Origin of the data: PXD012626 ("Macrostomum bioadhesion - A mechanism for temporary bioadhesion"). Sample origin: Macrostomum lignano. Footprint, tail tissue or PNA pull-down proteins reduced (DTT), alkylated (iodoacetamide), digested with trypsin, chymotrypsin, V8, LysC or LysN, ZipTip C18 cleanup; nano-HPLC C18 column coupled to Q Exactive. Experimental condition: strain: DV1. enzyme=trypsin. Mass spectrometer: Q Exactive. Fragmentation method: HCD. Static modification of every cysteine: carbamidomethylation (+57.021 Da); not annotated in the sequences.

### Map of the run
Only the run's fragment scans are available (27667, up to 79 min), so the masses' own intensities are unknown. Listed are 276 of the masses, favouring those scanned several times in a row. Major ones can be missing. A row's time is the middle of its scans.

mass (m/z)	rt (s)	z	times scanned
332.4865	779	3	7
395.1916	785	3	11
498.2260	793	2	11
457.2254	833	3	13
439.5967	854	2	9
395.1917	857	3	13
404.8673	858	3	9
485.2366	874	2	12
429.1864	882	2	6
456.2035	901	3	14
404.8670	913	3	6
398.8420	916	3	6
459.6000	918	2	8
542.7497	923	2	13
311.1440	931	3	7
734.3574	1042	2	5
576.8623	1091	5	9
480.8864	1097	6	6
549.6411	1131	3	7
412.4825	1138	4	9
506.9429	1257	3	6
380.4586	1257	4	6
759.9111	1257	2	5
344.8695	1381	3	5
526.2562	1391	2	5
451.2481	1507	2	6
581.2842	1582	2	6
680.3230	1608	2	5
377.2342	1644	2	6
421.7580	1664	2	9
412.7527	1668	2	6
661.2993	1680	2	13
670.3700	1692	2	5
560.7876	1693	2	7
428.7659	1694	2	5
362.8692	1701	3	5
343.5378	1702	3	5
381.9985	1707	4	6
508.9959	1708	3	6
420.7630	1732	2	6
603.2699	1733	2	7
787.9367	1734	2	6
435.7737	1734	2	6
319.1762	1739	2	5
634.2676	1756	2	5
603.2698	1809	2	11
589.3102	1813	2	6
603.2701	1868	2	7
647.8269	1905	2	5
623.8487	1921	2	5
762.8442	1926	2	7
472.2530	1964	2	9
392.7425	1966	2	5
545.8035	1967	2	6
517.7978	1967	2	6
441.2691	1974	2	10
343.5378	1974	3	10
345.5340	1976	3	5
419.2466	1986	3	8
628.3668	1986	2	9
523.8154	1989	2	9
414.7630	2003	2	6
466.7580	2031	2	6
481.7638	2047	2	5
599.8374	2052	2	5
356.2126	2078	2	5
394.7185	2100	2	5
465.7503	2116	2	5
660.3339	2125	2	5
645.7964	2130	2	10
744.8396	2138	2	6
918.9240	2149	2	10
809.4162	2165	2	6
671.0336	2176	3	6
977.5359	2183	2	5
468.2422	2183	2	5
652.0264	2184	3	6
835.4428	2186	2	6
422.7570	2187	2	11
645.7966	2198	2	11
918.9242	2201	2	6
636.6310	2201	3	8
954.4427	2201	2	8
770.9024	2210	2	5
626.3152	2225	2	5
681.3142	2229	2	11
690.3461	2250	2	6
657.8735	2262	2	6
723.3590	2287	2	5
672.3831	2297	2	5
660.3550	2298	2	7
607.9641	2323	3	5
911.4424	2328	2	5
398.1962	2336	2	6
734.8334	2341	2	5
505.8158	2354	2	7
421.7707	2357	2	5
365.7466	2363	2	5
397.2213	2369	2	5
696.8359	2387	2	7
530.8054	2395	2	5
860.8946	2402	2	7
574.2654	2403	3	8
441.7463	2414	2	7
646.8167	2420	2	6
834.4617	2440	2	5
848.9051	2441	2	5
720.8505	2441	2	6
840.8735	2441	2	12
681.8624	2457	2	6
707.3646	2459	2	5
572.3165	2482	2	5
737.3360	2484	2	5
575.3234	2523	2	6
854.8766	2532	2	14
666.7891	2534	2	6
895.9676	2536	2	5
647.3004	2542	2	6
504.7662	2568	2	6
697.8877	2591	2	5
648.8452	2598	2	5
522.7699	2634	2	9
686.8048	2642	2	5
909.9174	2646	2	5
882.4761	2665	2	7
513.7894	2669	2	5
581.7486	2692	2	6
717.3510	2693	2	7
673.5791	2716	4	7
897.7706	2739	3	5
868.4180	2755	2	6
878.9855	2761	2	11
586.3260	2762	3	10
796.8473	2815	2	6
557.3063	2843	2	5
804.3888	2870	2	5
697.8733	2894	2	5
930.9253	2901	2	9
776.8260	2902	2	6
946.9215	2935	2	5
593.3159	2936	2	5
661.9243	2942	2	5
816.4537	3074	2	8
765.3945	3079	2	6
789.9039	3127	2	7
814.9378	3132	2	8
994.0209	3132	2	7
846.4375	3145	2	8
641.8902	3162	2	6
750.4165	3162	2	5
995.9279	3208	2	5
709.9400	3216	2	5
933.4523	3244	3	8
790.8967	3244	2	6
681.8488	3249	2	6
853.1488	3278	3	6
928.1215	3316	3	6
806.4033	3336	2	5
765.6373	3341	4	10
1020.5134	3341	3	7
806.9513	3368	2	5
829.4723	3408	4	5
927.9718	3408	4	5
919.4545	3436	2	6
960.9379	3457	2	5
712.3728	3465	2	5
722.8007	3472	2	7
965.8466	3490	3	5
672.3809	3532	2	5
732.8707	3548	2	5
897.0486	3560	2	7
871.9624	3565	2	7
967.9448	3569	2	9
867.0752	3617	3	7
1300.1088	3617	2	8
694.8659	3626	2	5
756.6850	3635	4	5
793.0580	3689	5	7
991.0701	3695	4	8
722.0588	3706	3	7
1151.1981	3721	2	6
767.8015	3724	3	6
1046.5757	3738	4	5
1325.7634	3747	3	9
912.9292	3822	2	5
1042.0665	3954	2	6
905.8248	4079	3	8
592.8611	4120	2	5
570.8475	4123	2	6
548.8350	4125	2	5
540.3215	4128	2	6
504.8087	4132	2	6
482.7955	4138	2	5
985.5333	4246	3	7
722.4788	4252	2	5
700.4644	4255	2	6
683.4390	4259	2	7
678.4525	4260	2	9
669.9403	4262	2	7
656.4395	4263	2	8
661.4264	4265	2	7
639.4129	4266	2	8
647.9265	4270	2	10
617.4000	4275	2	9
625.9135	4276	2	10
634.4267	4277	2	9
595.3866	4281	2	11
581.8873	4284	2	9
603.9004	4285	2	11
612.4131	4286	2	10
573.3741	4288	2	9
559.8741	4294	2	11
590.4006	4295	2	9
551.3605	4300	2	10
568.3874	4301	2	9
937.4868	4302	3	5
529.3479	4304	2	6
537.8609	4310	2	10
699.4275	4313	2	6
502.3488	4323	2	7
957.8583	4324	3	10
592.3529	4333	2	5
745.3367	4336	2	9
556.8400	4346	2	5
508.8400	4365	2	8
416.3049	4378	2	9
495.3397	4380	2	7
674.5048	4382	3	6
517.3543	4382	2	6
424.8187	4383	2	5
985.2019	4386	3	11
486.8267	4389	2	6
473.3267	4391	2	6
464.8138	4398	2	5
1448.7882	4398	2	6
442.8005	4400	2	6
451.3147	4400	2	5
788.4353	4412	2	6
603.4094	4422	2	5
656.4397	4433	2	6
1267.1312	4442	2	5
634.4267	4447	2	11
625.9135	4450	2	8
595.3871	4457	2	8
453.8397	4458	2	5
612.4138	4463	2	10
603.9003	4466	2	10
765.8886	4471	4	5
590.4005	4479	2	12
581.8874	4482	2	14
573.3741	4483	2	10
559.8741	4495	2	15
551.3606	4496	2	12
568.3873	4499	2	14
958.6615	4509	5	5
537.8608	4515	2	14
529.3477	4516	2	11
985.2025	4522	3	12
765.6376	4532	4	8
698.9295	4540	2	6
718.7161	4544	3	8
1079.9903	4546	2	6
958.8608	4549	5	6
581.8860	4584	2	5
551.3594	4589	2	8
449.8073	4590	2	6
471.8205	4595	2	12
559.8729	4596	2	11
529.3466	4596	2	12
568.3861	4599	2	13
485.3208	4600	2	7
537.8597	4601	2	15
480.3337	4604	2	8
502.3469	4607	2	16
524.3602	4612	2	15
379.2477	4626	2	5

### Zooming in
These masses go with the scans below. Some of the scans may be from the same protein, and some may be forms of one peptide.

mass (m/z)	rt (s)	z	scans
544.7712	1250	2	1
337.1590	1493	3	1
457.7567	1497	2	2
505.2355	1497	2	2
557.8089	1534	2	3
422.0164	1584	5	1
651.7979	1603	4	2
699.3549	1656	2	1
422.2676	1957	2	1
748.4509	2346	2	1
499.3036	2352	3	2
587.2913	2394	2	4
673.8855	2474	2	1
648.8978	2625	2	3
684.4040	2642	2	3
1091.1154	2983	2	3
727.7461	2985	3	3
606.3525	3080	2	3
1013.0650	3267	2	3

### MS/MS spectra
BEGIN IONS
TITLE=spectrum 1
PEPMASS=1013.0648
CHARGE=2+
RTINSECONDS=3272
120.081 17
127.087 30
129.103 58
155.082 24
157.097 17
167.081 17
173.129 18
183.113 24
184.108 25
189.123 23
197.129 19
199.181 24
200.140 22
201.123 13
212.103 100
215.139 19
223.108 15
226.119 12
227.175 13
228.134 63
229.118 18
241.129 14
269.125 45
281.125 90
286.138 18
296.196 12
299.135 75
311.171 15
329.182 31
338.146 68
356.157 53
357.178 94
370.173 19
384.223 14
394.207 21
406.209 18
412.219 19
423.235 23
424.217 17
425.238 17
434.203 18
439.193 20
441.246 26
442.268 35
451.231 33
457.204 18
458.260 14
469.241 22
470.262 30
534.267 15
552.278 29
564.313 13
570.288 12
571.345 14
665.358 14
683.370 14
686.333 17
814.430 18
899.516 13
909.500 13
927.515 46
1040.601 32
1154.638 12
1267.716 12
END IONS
Candidate: AGVEITDKLINLTGPNSIIG (very strong)
Protein: superoxide dismutase (BOX15_Mlig025319g3, A0A267G7C7)
Peak identities:
b4	357.178
int(PNS-H2O)	281.125
int(PNS)	299.135
b3	228.134
int(GPNS)	356.157
b9	927.515
int(GPN)	269.125
a5	442.268
b10	1040.601
a4	329.182
b5	470.262
y2	189.123
a3	200.140
int(PNSI)	412.219
int(TGPN)	370.173
int(GVE)	286.138
b8	814.430
b7	686.333
int(ITDK)	458.260
b9-H2O	909.500
a9	899.516
b12	1267.716
b11	1154.638

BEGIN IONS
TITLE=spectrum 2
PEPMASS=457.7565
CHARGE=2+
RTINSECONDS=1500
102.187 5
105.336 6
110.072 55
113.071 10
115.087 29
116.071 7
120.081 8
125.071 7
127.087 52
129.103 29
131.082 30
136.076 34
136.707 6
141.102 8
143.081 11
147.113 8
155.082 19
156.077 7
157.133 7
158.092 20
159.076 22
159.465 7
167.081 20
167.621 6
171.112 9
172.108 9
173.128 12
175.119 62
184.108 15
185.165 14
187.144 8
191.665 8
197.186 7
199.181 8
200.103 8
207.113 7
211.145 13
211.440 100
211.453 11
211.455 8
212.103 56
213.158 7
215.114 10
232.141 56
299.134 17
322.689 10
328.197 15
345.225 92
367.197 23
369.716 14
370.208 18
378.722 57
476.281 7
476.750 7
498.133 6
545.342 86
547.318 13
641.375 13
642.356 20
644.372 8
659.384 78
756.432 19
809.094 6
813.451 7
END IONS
Candidate: TGPNSIIGR (very strong)
Protein: superoxide dismutase (BOX15_Mlig025319g3, A0A267G7C7)
Peak identities:
y3	345.225
y5	545.342
y6	659.384
y1	175.119
y7++	378.722
y2	232.141
int(PN)	212.103
int(GP-CO)	127.087
a2	131.082
b2	159.076
y6-NH3	642.356
y1-NH3	158.092
int(GP)	155.082
y7	756.432
y7-NH3++	370.208
int(PNS)	299.134
int(PN-CO)	184.108
y3-NH3	328.197
y7-H2O++	369.716
y6-H2O	641.375
y2-NH3	215.114
int(IG)	171.112
y8	813.451

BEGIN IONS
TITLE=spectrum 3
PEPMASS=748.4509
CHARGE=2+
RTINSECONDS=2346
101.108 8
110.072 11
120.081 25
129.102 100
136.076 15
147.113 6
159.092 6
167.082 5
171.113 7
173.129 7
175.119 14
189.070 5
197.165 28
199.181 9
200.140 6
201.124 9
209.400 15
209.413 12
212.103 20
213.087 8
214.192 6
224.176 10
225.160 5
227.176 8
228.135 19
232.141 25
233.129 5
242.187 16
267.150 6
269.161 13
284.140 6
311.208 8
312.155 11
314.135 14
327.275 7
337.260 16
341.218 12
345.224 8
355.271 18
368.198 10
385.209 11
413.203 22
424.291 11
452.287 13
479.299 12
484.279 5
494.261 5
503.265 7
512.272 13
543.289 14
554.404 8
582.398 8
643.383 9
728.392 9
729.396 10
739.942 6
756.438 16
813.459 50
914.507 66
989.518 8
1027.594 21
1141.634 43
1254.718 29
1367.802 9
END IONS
Against scan 2, this peptide measures about 581.39 Da heavier. The peaks in common include that scan's y1, y2, y3, y7 and y8.
Candidate: KLINLTGPNSIIGR (very strong)
Protein: superoxide dismutase (BOX15_Mlig025319g3, A0A267G7C7)
Peak identities:
y9	914.507
y8	813.459
y11	1141.634
y12	1254.718
y2	232.141
y10	1027.594
int(PN)	212.103
int(IN)	228.135
b3	355.271
b3-H2O	337.260
b2	242.187
y7	756.438
y1	175.119
b4-NH3	452.287
int(LIN)	341.218
b2-H2O	224.176
int(LI-CO)	199.181
y13	1367.802
int(SI)	201.124
y3	345.224
b5	582.398
a1	101.108
a5	554.404
int(LI)	227.176
a3	327.275
int(SI-CO)	173.129
int(IG)	171.113
int(IN-CO)	200.140
a2	214.192
precursor-NH3++	739.942
b2-NH3	225.160

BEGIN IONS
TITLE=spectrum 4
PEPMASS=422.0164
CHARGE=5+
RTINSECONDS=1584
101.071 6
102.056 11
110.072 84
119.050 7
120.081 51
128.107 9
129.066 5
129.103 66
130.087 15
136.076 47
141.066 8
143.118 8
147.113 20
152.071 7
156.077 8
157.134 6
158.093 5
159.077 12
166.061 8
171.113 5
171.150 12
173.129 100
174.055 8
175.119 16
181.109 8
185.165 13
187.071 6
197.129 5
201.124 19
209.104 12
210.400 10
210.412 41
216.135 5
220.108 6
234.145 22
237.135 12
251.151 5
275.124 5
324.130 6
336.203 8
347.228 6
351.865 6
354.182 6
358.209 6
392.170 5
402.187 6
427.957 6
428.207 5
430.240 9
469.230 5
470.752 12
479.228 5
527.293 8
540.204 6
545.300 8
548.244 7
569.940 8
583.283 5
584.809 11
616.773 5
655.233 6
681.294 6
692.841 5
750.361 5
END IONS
Candidate: SLVVHADTDDLGRGGHELSK (very strong)
Protein: superoxide dismutase (BOX15_Mlig025319g3, A0A267G7C7)
Peak identities:
a2	173.129
immonium H	110.072
y1-H2O	129.103
y2	234.145
y1	147.113
b2	201.124
y1-NH3	130.087
y9++	470.752
y11++	584.809
immonium E	102.056
int(VVH)	336.203
y16+++	569.940
y10++	527.293
y3	347.228
y10+++	351.865
int(HAD)	324.130
y14++	750.361
y2-H2O	216.135
y13++	692.841

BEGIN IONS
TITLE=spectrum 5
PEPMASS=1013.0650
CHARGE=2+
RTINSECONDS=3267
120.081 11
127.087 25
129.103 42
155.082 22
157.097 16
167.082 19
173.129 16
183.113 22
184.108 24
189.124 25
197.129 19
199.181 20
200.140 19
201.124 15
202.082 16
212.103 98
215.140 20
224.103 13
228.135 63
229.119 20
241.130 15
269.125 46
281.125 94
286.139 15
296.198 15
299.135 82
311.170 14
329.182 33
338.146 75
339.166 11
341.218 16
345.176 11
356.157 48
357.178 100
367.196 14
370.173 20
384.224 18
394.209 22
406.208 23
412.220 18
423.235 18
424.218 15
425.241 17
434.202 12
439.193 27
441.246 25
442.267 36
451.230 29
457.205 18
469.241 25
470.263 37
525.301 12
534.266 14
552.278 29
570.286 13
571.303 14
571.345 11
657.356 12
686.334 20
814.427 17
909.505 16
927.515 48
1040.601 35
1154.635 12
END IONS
The same precursor as scan 1 and at about the same time. Shared peaks include that scan's b4, b5, b7, b8, b9, b10, b11 and y2.
Candidate: AGVEITDKLINLTGPNSIIG (very strong)
Protein: superoxide dismutase (BOX15_Mlig025319g3, A0A267G7C7)
Peak identities:
b4	357.178
int(PNS-H2O)	281.125
int(PNS)	299.135
b3	228.135
b9	927.515
int(GPNS)	356.157
int(GPN)	269.125
b5	470.263
a5	442.267
b10	1040.601
a4	329.182
y2	189.124
b7	686.334
int(TGPN)	370.173
a3	200.140
int(PNSI)	412.220
b8	814.427
b9-H2O	909.505
int(LIN)	341.218
int(GVE)	286.139
b6	571.303
y7	657.356
int(PNSII)	525.301
b11	1154.635
int(TDK)	345.176
b4-H2O	339.166

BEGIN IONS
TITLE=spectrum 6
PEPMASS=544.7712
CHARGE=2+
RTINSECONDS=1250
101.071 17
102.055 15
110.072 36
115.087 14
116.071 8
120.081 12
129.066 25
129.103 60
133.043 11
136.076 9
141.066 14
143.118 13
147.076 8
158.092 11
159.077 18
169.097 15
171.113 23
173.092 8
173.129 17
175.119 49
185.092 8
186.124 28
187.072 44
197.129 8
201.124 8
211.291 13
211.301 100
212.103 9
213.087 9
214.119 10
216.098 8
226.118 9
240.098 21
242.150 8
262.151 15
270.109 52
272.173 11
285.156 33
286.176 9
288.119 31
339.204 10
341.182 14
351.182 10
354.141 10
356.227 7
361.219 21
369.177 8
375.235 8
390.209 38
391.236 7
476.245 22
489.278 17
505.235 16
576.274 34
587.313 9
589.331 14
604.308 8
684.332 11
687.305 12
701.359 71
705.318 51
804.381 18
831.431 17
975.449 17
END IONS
Candidate: LGNVEADASGR (very strong)
Protein: superoxide dismutase (BOX15_Mlig025319g3, A0A267G7C7)
Peak identities:
y7	705.318
y1	175.119
y4	390.209
y6	576.274
b3	285.156
b2	171.113
y8	804.381
y10	975.449
y5	505.235
immonium E	102.055
a2	143.118
y7-H2O	687.305
y1-NH3	158.092
int(ASG)	216.098

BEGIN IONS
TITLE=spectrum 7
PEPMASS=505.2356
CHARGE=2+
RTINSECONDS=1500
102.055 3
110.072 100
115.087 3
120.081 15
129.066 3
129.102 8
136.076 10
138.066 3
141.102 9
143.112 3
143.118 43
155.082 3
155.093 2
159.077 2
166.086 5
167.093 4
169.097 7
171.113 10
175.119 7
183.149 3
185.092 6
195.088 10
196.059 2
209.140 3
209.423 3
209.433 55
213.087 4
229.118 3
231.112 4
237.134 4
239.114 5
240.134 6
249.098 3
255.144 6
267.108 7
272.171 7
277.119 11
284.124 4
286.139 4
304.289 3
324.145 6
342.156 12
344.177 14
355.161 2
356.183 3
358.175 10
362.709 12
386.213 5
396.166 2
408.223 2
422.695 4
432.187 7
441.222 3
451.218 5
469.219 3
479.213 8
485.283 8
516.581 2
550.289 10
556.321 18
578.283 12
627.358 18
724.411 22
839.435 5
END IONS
Candidate: HGFHVHEF (strong)
Protein: superoxide dismutase (BOX15_Mlig025319g3, A0A267G7C7)
Peak identities:
immonium H	110.072
immonium F	120.081
b3	342.156
b5	578.283
y2-H2O	277.119
b2	195.088
b6++	358.175
a5	550.289
b4	479.213
y3	432.187
b3-H2O	324.145
y1	166.086
a4	451.218
a2	167.093
b7++	422.695
int(GFHV)	441.222
immonium E	102.055

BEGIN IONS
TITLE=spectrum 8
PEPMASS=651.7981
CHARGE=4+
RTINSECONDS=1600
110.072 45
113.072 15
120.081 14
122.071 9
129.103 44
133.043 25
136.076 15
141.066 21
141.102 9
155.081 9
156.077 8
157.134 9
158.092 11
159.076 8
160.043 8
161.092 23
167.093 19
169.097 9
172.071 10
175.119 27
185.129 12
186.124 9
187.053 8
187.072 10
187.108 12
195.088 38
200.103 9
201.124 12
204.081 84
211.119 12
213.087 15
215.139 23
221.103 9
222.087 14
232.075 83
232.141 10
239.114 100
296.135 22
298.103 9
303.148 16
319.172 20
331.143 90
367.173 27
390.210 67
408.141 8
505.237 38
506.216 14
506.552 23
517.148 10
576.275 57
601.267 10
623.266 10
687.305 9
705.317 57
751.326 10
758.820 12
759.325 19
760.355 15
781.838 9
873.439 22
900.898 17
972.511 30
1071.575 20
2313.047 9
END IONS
Against scan 6, the neutral mass is about 1515.64 Da heavier. Recurring here: that scan's y1, y4, y5, y6 and y7.
Candidate: THGAPDDEERHVGDLGNVEADASGR (very strong)
Protein: superoxide dismutase (BOX15_Mlig025319g3, A0A267G7C7)
Peak identities:
b2	239.114
y4	390.210
y7	705.317
y6	576.275
immonium H	110.072
y5	505.237
y1	175.119
b4	367.173
b14+++ isotope	506.552
b3	296.135
y3	319.172
b14++ isotope	759.325
b17++	900.898
b14+++	506.216
b14++	758.820
a2	211.119
y1-NH3	158.092
y2	232.141
b11++	623.266
y7-H2O	687.305
b2-H2O	221.103

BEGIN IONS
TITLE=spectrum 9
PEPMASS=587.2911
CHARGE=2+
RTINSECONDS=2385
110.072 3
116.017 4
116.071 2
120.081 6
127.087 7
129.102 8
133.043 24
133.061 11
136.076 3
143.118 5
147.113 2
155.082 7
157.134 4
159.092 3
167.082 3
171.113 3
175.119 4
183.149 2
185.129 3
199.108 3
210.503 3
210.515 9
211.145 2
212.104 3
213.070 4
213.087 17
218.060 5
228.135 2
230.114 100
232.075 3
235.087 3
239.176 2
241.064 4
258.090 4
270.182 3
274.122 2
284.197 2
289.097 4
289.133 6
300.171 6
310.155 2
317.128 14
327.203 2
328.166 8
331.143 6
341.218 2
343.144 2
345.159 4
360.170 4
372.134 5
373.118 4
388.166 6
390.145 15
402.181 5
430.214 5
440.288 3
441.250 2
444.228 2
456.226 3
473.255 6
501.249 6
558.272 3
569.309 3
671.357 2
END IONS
Candidate: LACGVIGICPN (very strong)
Protein: superoxide dismutase (BOX15_Mlig025319g3, A0A267G7C7)
Peak identities:
y2	230.114
immonium C(cam)	133.043
y2-NH3	213.087
y3	390.145
int(CGV)	317.128
y1	133.061
b5	501.249
int(ACGV)	388.166
int(GIC)	331.143
a5	473.255
b4	402.181
int(CGVI)	430.214
y3-H2O	372.134
int(IG-CO)	143.118
int(CG)	218.060
int(ACG)	289.097
int(CP)	258.090
b3	345.159
y3-NH3	373.118
a2	157.134
int(AC)	232.075
int(GVI)	270.182
b2	185.129
y2-H2O	212.104
int(IG)	171.113
int(IC)	274.122
int(IGI)	284.197
int(GVIG)	327.203
b7	671.357
int(IGIC)	444.228

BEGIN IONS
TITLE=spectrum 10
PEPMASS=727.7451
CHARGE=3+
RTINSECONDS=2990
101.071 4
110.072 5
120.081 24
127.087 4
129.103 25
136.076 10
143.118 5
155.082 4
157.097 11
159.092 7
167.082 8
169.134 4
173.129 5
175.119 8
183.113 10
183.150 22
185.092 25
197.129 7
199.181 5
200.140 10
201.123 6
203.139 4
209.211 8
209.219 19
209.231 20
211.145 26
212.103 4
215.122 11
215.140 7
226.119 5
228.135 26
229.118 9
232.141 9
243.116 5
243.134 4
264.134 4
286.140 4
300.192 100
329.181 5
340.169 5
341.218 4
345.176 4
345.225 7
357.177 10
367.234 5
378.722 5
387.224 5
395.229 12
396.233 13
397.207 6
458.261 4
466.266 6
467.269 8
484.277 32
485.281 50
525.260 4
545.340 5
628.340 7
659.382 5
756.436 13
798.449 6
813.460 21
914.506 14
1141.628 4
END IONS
Relative to scan 5, the neutral mass is about 156.10 Da heavier. The peaks in common include scan 5's b3 and b4. Shifted by that mass: that scan's y2 to 345.225 (y3 here), y7 to 813.460 (y8 here).
Candidate: AGVEITDKLINLTGPNSIIGR (very strong)
Protein: superoxide dismutase (BOX15_Mlig025319g3, A0A267G7C7)
Peak identities:
b3	228.135
y8	813.460
y9	914.506
y7	756.436
a3	200.140
b4	357.177
y2	232.141
y1	175.119
y3	345.225
y7++	378.722
y6	659.382
y5	545.340
a4	329.181
y11	1141.628
a2	101.071

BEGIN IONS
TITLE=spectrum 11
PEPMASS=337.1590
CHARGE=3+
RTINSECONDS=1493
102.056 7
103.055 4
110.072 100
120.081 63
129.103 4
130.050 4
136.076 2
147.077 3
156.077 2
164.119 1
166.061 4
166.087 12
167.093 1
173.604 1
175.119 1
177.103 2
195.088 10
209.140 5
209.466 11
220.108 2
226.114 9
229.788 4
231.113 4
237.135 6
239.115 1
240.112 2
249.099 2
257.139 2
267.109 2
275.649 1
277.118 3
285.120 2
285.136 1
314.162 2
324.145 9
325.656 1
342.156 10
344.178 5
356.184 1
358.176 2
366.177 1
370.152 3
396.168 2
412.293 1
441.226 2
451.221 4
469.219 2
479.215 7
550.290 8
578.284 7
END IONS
The same neutral mass as scan 7, at another charge and at about the same time. Shared peaks include that scan's b2, b3, b4, b5, b6++ and y1.
Candidate: HGFHVHEF (very strong)
Protein: superoxide dismutase (BOX15_Mlig025319g3, A0A267G7C7)
Peak identities:
immonium H	110.072
immonium F	120.081
y1	166.087
b3	342.156
b2	195.088
b3-H2O	324.145
a5	550.290
b4	479.215
immonium E	102.056
b5	578.284
int(HV)	237.135
int(HV-CO)	209.140
a4	451.221
y2-H2O	277.118
int(HE)	267.109
b4++	240.112
int(HE-H2O)	249.099
int(FH-CO)	257.139
a3	314.162
int(GFHV)	441.226
b6++	358.176
a2	167.093
int(HE-CO)	239.115
int(FH)	285.136
int(VHE)	366.177
y5-H2O++	325.656

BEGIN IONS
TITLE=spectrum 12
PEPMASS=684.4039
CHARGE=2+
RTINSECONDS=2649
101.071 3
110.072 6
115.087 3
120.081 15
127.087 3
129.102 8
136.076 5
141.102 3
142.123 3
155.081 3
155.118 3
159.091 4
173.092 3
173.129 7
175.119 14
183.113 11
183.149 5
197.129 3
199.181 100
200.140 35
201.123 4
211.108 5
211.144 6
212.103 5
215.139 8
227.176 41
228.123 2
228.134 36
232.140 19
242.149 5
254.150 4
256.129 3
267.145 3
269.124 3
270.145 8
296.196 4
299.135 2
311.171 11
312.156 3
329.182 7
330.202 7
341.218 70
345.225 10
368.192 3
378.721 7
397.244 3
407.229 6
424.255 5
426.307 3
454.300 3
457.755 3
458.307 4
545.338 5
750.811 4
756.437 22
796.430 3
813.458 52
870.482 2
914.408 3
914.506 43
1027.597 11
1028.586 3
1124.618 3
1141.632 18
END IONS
Against scan 3, this peptide measures about 128.09 Da lighter. The peaks in common include scan 3's y1, y2, y3, y7, y8, y9, y10 and y11. Moved by the same mass: scan 3's b3 to 227.176 (b2 here), b5 to 454.300 (b4 here).
Candidate: LINLTGPNSIIGR (very strong)
Protein: superoxide dismutase (BOX15_Mlig025319g3, A0A267G7C7)
Peak identities:
a2	199.181
b3	341.218
y8	813.458
y9	914.506
b2	227.176
int(IN)	228.134
int(IN-CO)	200.140
y7	756.437
y2	232.140
y11	1141.632
y1	175.119
int(NLT-H2O)	311.171
int(SI-H2O)	183.113
y10	1027.597
y3	345.225
int(LT)	215.139
y7++	378.721
int(NLT)	329.182
int(SI-CO)	173.129
y8++	407.229
int(PN)	212.103
y5	545.338
y4	458.307
int(SI)	201.123
int(TGP)	256.129
b4	454.300
int(GP)	155.081
a4	426.307
y8-NH3	796.430
int(LT-H2O)	197.129
int(GPN)	269.124
y9++	457.755
int(GP-CO)	127.087
int(PNS)	299.135

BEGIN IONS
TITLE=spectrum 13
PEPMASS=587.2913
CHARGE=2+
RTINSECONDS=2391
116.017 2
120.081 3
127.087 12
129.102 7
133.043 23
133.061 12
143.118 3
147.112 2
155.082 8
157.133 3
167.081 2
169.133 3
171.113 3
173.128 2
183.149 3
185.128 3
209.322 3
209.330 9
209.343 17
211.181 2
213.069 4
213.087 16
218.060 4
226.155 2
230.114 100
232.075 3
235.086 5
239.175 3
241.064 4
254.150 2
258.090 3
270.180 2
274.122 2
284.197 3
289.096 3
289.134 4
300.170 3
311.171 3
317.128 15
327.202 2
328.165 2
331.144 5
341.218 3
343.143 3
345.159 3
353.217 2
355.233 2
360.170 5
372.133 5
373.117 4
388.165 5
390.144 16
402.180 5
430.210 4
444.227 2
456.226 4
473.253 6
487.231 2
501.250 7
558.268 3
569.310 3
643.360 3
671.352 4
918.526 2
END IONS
The same precursor as scan 9 and at about the same time. The peaks in common include that scan's b2, b3, b4, b5, b7, y1, y2 and y3.
Candidate: LACGVIGICPN (very strong)
Protein: superoxide dismutase (BOX15_Mlig025319g3, A0A267G7C7)
Peak identities:
y2	230.114
immonium C(cam)	133.043
y2-NH3	213.087
y3	390.144
int(CGV)	317.128
y1	133.061
b5	501.250
a5	473.253
b4	402.180
y3-H2O	372.133
int(ACGV)	388.165
int(GIC)	331.144
int(CG)	218.060
int(CGVI)	430.210
y3-NH3	373.117
b7	671.352
b3	345.159
int(ACG)	289.096
int(AC)	232.075
a2	157.133
int(IGI)	284.197
int(CP)	258.090
a7	643.360
int(IG-CO)	143.118
int(IG)	171.113
b2	185.128
int(GVI)	270.180
int(GVIG)	327.202
int(IGIC)	444.227
int(IC)	274.122

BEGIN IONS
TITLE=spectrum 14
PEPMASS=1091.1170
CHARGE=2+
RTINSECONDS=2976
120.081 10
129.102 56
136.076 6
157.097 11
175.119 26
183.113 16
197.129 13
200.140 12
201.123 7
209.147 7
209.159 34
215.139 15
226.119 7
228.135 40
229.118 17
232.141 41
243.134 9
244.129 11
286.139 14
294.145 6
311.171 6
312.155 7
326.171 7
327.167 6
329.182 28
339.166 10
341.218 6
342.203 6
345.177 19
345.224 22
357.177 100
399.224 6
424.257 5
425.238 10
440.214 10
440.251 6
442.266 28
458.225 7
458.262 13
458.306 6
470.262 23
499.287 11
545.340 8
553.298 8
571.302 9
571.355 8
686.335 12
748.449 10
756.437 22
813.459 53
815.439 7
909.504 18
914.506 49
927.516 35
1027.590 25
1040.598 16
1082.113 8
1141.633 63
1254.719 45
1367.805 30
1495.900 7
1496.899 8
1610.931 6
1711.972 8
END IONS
Same neutral mass as scan 10, at another charge and at about the same time. The peaks in common include that scan's y1, y2, y3, y5, y7, y8, y9 and y11.
Candidate: AGVEITDKLINLTGPNSIIGR (very strong)
Protein: superoxide dismutase (BOX15_Mlig025319g3, A0A267G7C7)
Peak identities:
b4	357.177
y11	1141.633
int(GV-CO)	129.102
y8	813.459
y9	914.506
y12	1254.719
y2	232.141
b3	228.135
b9	927.516
y13	1367.805
a5	442.266
a4	329.182
y1	175.119
y10	1027.590
b5	470.262
y3	345.224
y7	756.437
int(TDK)	345.177
b9-H2O	909.504
int(VE)	229.118
int(SI-H2O)	183.113
b10	1040.598
int(IT)	215.139
int(GVE)	286.139
int(IT-H2O)	197.129
int(ITDK)	458.262
b7	686.335
a3	200.140
int(DK)	244.129
int(GV)	157.097
b4-H2O	339.166
y14++	748.449
int(EI)	243.134
y5	545.340
y14 isotope	1496.899
y16	1711.972
precursor-H2O++	1082.113
b6-H2O	553.298
y14	1495.900
int(SI)	201.123
int(GVEI)	399.224
int(LIN)	341.218
y4	458.306
int(VEI)	342.203
y15	1610.931
int(TDK-H2O)	327.167

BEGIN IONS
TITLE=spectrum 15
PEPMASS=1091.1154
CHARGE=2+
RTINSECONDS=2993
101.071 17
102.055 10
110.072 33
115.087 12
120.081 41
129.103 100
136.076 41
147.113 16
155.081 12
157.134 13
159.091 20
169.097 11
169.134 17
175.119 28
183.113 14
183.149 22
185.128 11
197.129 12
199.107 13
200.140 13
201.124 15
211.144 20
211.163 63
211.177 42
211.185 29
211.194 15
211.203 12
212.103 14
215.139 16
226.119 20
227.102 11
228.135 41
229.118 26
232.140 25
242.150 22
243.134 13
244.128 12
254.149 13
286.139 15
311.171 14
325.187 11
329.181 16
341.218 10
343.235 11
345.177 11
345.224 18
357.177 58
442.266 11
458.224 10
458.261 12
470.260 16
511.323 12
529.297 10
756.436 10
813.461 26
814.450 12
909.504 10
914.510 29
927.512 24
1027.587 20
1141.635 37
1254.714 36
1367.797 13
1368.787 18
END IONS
The same neutral mass as scan 10, in a different charge state and at about the same time. The peaks in common include that scan's b4, y1, y2, y3, y7, y8, y9 and y11.
Candidate: AGVEITDKLINLTGPNSIIGR (very strong)
Protein: superoxide dismutase (BOX15_Mlig025319g3, A0A267G7C7)
Peak identities:
b4	357.177
b3	228.135
y11	1141.635
y12	1254.714
y9	914.510
y1	175.119
y8	813.461
y2	232.140
b9	927.512
y10	1027.587
b13	1368.787
y3	345.224
a2	101.071
a4	329.181
b5	470.260
int(GVE)	286.139
a3	200.140
y13	1367.797
int(ITDK)	458.261
int(TDK)	345.177
a5	442.266
b9-H2O	909.504
y7	756.436
immonium E	102.055
int(LIN)	341.218

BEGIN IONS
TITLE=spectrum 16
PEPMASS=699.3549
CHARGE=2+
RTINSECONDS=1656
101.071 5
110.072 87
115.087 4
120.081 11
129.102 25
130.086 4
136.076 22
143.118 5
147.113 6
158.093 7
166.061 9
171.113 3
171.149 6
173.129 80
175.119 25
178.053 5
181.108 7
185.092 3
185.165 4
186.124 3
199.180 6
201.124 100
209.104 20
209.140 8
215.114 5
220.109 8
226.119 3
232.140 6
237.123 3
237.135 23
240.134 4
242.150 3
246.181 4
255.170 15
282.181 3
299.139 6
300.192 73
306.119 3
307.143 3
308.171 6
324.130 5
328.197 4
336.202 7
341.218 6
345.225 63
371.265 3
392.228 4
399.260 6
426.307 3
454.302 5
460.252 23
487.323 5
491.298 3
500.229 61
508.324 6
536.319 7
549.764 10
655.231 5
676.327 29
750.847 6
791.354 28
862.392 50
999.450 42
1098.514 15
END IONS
Candidate: SLVVHADTDDLGR (very strong)
Protein: superoxide dismutase (BOX15_Mlig025319g3, A0A267G7C7)
Peak identities:
b2	201.124
immonium H	110.072
a2	173.129
b3	300.192
y3	345.225
y9++	500.229
y8	862.392
y9	999.450
y6	676.327
y7	791.354
y1	175.119
y4	460.252
int(VH)	237.135
int(HA)	209.104
y10	1098.514
y10++	549.764
int(VH-CO)	209.140
b5	536.319
y1-NH3	158.093
int(VVH)	336.202
int(HA-CO)	181.108
b4	399.260
int(VHA)	308.171
y2	232.140
a5	508.324
y2-NH3	215.114
int(HAD)	324.130
int(LG-CO)	143.118
y3-NH3	328.197
int(LG)	171.113
a4	371.265
b3-H2O	282.181

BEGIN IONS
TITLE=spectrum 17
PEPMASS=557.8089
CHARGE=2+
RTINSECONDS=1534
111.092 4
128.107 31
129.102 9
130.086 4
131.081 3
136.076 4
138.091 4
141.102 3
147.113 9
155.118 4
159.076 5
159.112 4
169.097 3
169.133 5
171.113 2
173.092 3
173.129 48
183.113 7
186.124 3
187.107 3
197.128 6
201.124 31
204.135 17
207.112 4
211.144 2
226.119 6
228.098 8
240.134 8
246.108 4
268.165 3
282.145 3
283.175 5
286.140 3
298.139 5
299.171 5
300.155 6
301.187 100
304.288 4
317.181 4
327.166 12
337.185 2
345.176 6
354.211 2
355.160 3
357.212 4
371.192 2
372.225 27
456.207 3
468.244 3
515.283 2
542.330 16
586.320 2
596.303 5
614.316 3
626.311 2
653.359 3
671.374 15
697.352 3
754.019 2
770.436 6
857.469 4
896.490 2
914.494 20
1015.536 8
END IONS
Candidate: VTGSVEGLAPGK (very strong)
Protein: superoxide dismutase (BOX15_Mlig025319g3, A0A267G7C7)
Peak identities:
y3	301.187
a2	173.129
b2	201.124
y4	372.225
y10	914.494
y2	204.135
y6	542.330
y7	671.374
b4-H2O	327.166
y1	147.113
y1-H2O	129.102
y11	1015.536
b3-H2O	240.134
int(TGS-H2O)	228.098
b2-H2O	183.113
y8	770.436
int(APG)	226.119
int(EGL)	300.155
b4	345.176
int(TG)	159.076
y3-H2O	283.175
y9	857.469
int(TGS)	246.108
a4	317.181
y1-NH3	130.086
int(TG-CO)	131.081
int(AP-CO)	141.102
y7-H2O	653.359
y2-NH3	187.107
int(AP)	169.097
int(VEG)	286.140
y2-H2O	186.124
int(EGL-H2O)	282.145
y4-H2O	354.211
int(EGLA)	371.192
int(GL)	171.113
y10-H2O	896.490

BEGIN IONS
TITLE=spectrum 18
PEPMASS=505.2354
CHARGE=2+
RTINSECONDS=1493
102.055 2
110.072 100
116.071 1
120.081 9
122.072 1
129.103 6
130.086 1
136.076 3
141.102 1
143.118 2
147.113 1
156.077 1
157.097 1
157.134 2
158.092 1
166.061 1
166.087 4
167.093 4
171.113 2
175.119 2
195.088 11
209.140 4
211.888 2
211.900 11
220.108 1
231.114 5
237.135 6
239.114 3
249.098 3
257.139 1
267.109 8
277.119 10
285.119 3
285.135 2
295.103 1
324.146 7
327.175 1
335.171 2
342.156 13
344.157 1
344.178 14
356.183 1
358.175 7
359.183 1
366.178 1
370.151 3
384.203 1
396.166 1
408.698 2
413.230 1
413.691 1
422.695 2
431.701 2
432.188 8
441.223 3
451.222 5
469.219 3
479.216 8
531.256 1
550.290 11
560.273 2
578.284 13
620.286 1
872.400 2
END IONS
Same precursor as scan 7 and at about the same time. Recurring here: that scan's b2, b3, b4, b5, b6++, b7++, y1 and y3.
Candidate: HGFHVHEF (very strong)
Protein: superoxide dismutase (BOX15_Mlig025319g3, A0A267G7C7)
Peak identities:
immonium H	110.072
b5	578.284
b3	342.156
a5	550.290
b2	195.088
y2-H2O	277.119
immonium F	120.081
b4	479.216
int(HE)	267.109
y3	432.188
b6++	358.175
b3-H2O	324.146
int(HV)	237.135
a4	451.222
y1	166.087
int(HV-CO)	209.140
a2	167.093
int(HE-CO)	239.114
int(HE-H2O)	249.098
int(GFHV)	441.223
immonium E	102.055
b7++	422.695
y7	872.400
int(FH)	285.135
b5-H2O	560.273
int(VHE)	366.178
int(FH-CO)	257.139
int(FHV)	384.203
b7-H2O++	413.691
y4	531.256

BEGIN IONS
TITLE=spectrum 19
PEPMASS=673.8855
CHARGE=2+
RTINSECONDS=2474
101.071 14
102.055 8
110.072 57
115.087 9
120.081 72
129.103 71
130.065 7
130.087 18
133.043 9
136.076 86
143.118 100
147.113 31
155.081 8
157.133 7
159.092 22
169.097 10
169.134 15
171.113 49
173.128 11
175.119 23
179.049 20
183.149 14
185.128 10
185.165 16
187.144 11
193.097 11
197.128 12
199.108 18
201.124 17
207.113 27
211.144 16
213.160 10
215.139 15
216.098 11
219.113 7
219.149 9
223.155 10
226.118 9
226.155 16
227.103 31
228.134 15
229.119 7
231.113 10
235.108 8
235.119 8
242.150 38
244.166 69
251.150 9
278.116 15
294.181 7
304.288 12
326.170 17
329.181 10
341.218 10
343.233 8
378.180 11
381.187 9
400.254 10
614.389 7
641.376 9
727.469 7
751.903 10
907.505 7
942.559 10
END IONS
Candidate: GIAYSQLTIGVPK (strong)
Protein: NAD(P) transhydrogenase, mitochondrial (BOX15_Mlig031306g1, A0A267GWT1)
Peak identities:
a2	143.118
immonium Y	136.076
y1-H2O	129.103
y2	244.166
b2	171.113
b3	242.150
y1	147.113
y1-NH3	130.087
y2-H2O	226.155
immonium Q	101.071
y9	942.559
y4	400.254
int(SQL)	329.181
y3	343.233
y7	727.469
y6	614.389

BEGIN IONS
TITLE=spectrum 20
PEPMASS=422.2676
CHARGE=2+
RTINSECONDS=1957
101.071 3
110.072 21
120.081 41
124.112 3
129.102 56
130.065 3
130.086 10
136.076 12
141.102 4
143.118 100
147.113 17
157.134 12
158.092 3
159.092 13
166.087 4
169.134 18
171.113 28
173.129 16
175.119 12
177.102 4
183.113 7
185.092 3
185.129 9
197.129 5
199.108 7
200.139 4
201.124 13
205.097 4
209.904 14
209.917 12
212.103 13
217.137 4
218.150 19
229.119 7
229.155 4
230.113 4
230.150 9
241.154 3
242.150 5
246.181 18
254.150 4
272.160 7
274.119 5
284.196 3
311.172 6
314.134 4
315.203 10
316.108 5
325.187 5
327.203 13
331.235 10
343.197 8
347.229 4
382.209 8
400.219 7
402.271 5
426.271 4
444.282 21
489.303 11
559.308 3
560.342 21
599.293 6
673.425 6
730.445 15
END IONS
Candidate: LGLASALAK (very strong)
Protein: Uncharacterized protein (BOX15_Mlig010291g2, A0A267GP83)
Peak identities:
a2	143.118
y1-H2O	129.102
b2	171.113
y6	560.342
y2	218.150
y1	147.113
y8	730.445
y2-NH3	201.124
int(ASA-H2O)	212.103
y5	489.303
y1-NH3	130.086
y3	331.235
int(LASA)	343.197
y6-NH3++	272.160
y7	673.425
int(GLA)	242.150
y4	402.271
int(ASA)	230.113
y2-H2O	200.139
b3	284.196

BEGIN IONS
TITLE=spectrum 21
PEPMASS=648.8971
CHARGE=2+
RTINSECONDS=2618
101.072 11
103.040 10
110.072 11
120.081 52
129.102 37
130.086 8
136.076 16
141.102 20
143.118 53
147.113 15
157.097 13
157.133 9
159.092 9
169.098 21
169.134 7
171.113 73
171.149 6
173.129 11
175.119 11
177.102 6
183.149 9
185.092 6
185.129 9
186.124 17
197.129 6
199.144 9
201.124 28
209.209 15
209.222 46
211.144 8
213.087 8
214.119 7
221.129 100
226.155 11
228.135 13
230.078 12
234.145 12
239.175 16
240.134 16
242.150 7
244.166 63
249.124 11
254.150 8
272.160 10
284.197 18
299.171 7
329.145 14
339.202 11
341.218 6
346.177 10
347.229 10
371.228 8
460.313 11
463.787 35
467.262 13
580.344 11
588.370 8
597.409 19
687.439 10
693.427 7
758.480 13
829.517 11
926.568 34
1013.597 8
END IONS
Candidate: VALSPAAVQLLSK (very strong)
Protein: NAD(P) transhydrogenase, mitochondrial (BOX15_Mlig031306g1, A0A267GWT1)
Peak identities:
b2	171.113
a2	143.118
y1-H2O	129.102
y9++	463.787
y9	926.568
b3	284.197
int(PAA)	240.134
y1	147.113
y7	758.480
int(PAAVQ)	467.262
y2	234.145
y4	460.313
int(PAAVQL)	580.344
immonium Q	101.072
y8	829.517
int(PAAV)	339.202
int(ALS)	272.160
y6	687.439
y3	347.229
y5	588.370
y1-NH3	130.086
int(ALS-H2O)	254.150
y10	1013.597
b4	371.228
int(AAV)	242.150
int(AVQ)	299.171
int(VQL)	341.218

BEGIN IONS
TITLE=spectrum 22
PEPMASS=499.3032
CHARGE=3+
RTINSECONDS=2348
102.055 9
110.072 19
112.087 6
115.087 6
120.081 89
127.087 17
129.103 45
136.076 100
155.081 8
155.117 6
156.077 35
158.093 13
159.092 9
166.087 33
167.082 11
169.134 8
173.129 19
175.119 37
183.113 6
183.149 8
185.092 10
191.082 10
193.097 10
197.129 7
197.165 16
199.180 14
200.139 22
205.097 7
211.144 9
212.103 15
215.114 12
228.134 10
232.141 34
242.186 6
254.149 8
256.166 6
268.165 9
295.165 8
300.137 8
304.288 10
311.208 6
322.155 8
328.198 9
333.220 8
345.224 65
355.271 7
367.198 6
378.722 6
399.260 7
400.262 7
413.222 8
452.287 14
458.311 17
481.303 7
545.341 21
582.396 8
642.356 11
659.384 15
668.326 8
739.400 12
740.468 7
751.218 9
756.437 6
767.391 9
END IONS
The same neutral mass as scan 3, at another charge and at about the same time. Shared peaks include scan 3's b2, b3, b5, y1, y2, y3 and y7.
Candidate: KLINLTGPNSIIGR (very strong)
Protein: superoxide dismutase (BOX15_Mlig025319g3, A0A267G7C7)
Peak identities:
y3	345.224
y1	175.119
y2	232.141
y5	545.341
y4	458.311
y6	659.384
b4-NH3	452.287
y1-NH3	158.093
y2-NH3	215.114
y6-NH3	642.356
y3-NH3	328.198
b6-H2O++	333.220
b5	582.396
b3-H2O++	169.134
b7	740.468
b3	355.271
y7++	378.722
immonium R-NH3	112.087
y7	756.437
b2	242.186

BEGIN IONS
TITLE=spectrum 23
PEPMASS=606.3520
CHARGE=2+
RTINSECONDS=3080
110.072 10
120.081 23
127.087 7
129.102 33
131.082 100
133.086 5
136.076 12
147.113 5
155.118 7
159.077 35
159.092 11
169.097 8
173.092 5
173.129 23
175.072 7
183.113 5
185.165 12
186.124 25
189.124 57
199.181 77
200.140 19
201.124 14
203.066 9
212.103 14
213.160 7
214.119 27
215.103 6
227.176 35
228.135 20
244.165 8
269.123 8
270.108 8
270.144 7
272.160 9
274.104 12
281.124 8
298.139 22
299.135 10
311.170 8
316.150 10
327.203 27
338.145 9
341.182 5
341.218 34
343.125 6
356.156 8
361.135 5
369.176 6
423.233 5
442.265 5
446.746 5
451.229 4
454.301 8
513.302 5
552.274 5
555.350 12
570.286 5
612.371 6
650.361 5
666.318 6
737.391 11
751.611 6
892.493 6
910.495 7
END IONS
Against scan 12, the neutral mass is about 156.10 Da lighter. Recurring here: scan 12's b2, b3 and b4. Shifted by that mass: scan 12's y3 to 189.124 (y2 here).
Candidate: LINLTGPNSIIG (very strong)
Protein: superoxide dismutase (BOX15_Mlig025319g3, A0A267G7C7)
Peak identities:
a2	199.181
y2	189.124
b2	227.176
b3	341.218
b5	555.350
int(PNS)	299.135
int(LTG)	272.160
int(PNS-H2O)	281.124
int(GPNS)	356.156
b4	454.301
int(GPN)	269.123
b9	910.495
b9-H2O	892.493
b6	612.371
int(INLT)	442.265

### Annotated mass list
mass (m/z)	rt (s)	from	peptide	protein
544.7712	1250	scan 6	LGNVEADASGR	superoxide dismutase (A0A267G7C7)
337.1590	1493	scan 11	HGFHVHEF	superoxide dismutase (A0A267G7C7)
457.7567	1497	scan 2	TGPNSIIGR	superoxide dismutase (A0A267G7C7)
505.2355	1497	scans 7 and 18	HGFHVHEF	superoxide dismutase (A0A267G7C7)
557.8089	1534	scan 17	VTGSVEGLAPGK	superoxide dismutase (A0A267G7C7)
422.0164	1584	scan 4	SLVVHADTDDLGRGGHELSK	superoxide dismutase (A0A267G7C7)
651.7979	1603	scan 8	THGAPDDEERHVGDLGNVEADASGR	superoxide dismutase (A0A267G7C7)
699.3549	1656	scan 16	SLVVHADTDDLGR	superoxide dismutase (A0A267G7C7)
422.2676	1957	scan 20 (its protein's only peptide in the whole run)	LGLASALAK	Uncharacterized protein (A0A267GP83) (rests on one peptide)
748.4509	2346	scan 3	KLINLTGPNSIIGR	superoxide dismutase (A0A267G7C7)
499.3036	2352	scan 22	KLINLTGPNSIIGR	superoxide dismutase (A0A267G7C7)
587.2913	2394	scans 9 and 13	LACGVIGICPN	superoxide dismutase (A0A267G7C7)
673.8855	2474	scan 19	GIAYSQLTIGVPK	NAD(P) transhydrogenase, mitochondrial (A0A267GWT1)
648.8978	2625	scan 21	VALSPAAVQLLSK	NAD(P) transhydrogenase, mitochondrial (A0A267GWT1)
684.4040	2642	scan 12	LINLTGPNSIIGR	superoxide dismutase (A0A267G7C7)
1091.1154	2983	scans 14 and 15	AGVEITDKLINLTGPNSIIGR	superoxide dismutase (A0A267G7C7)
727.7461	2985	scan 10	AGVEITDKLINLTGPNSIIGR	superoxide dismutase (A0A267G7C7)
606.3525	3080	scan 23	LINLTGPNSIIG	superoxide dismutase (A0A267G7C7)
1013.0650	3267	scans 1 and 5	AGVEITDKLINLTGPNSIIG	superoxide dismutase (A0A267G7C7)

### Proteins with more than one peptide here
- Scans 1, 2, 3, 4, 5, 6, 7, 8, 9, 10, 11, 12, 13, 14, 15, 16, 17, 18, 22 and 23: 13 peptides of superoxide dismutase (BOX15_Mlig025319g3, A0A267G7C7). These scans cover residues 38-57, 77-142 and 151-161 of its 161 residues.
- Scans 19 and 21: 2 peptides of NAD(P) transhydrogenase, mitochondrial (BOX15_Mlig031306g1, A0A267GWT1). These scans cover residues 53-65 and 74-86 of its 1078 residues.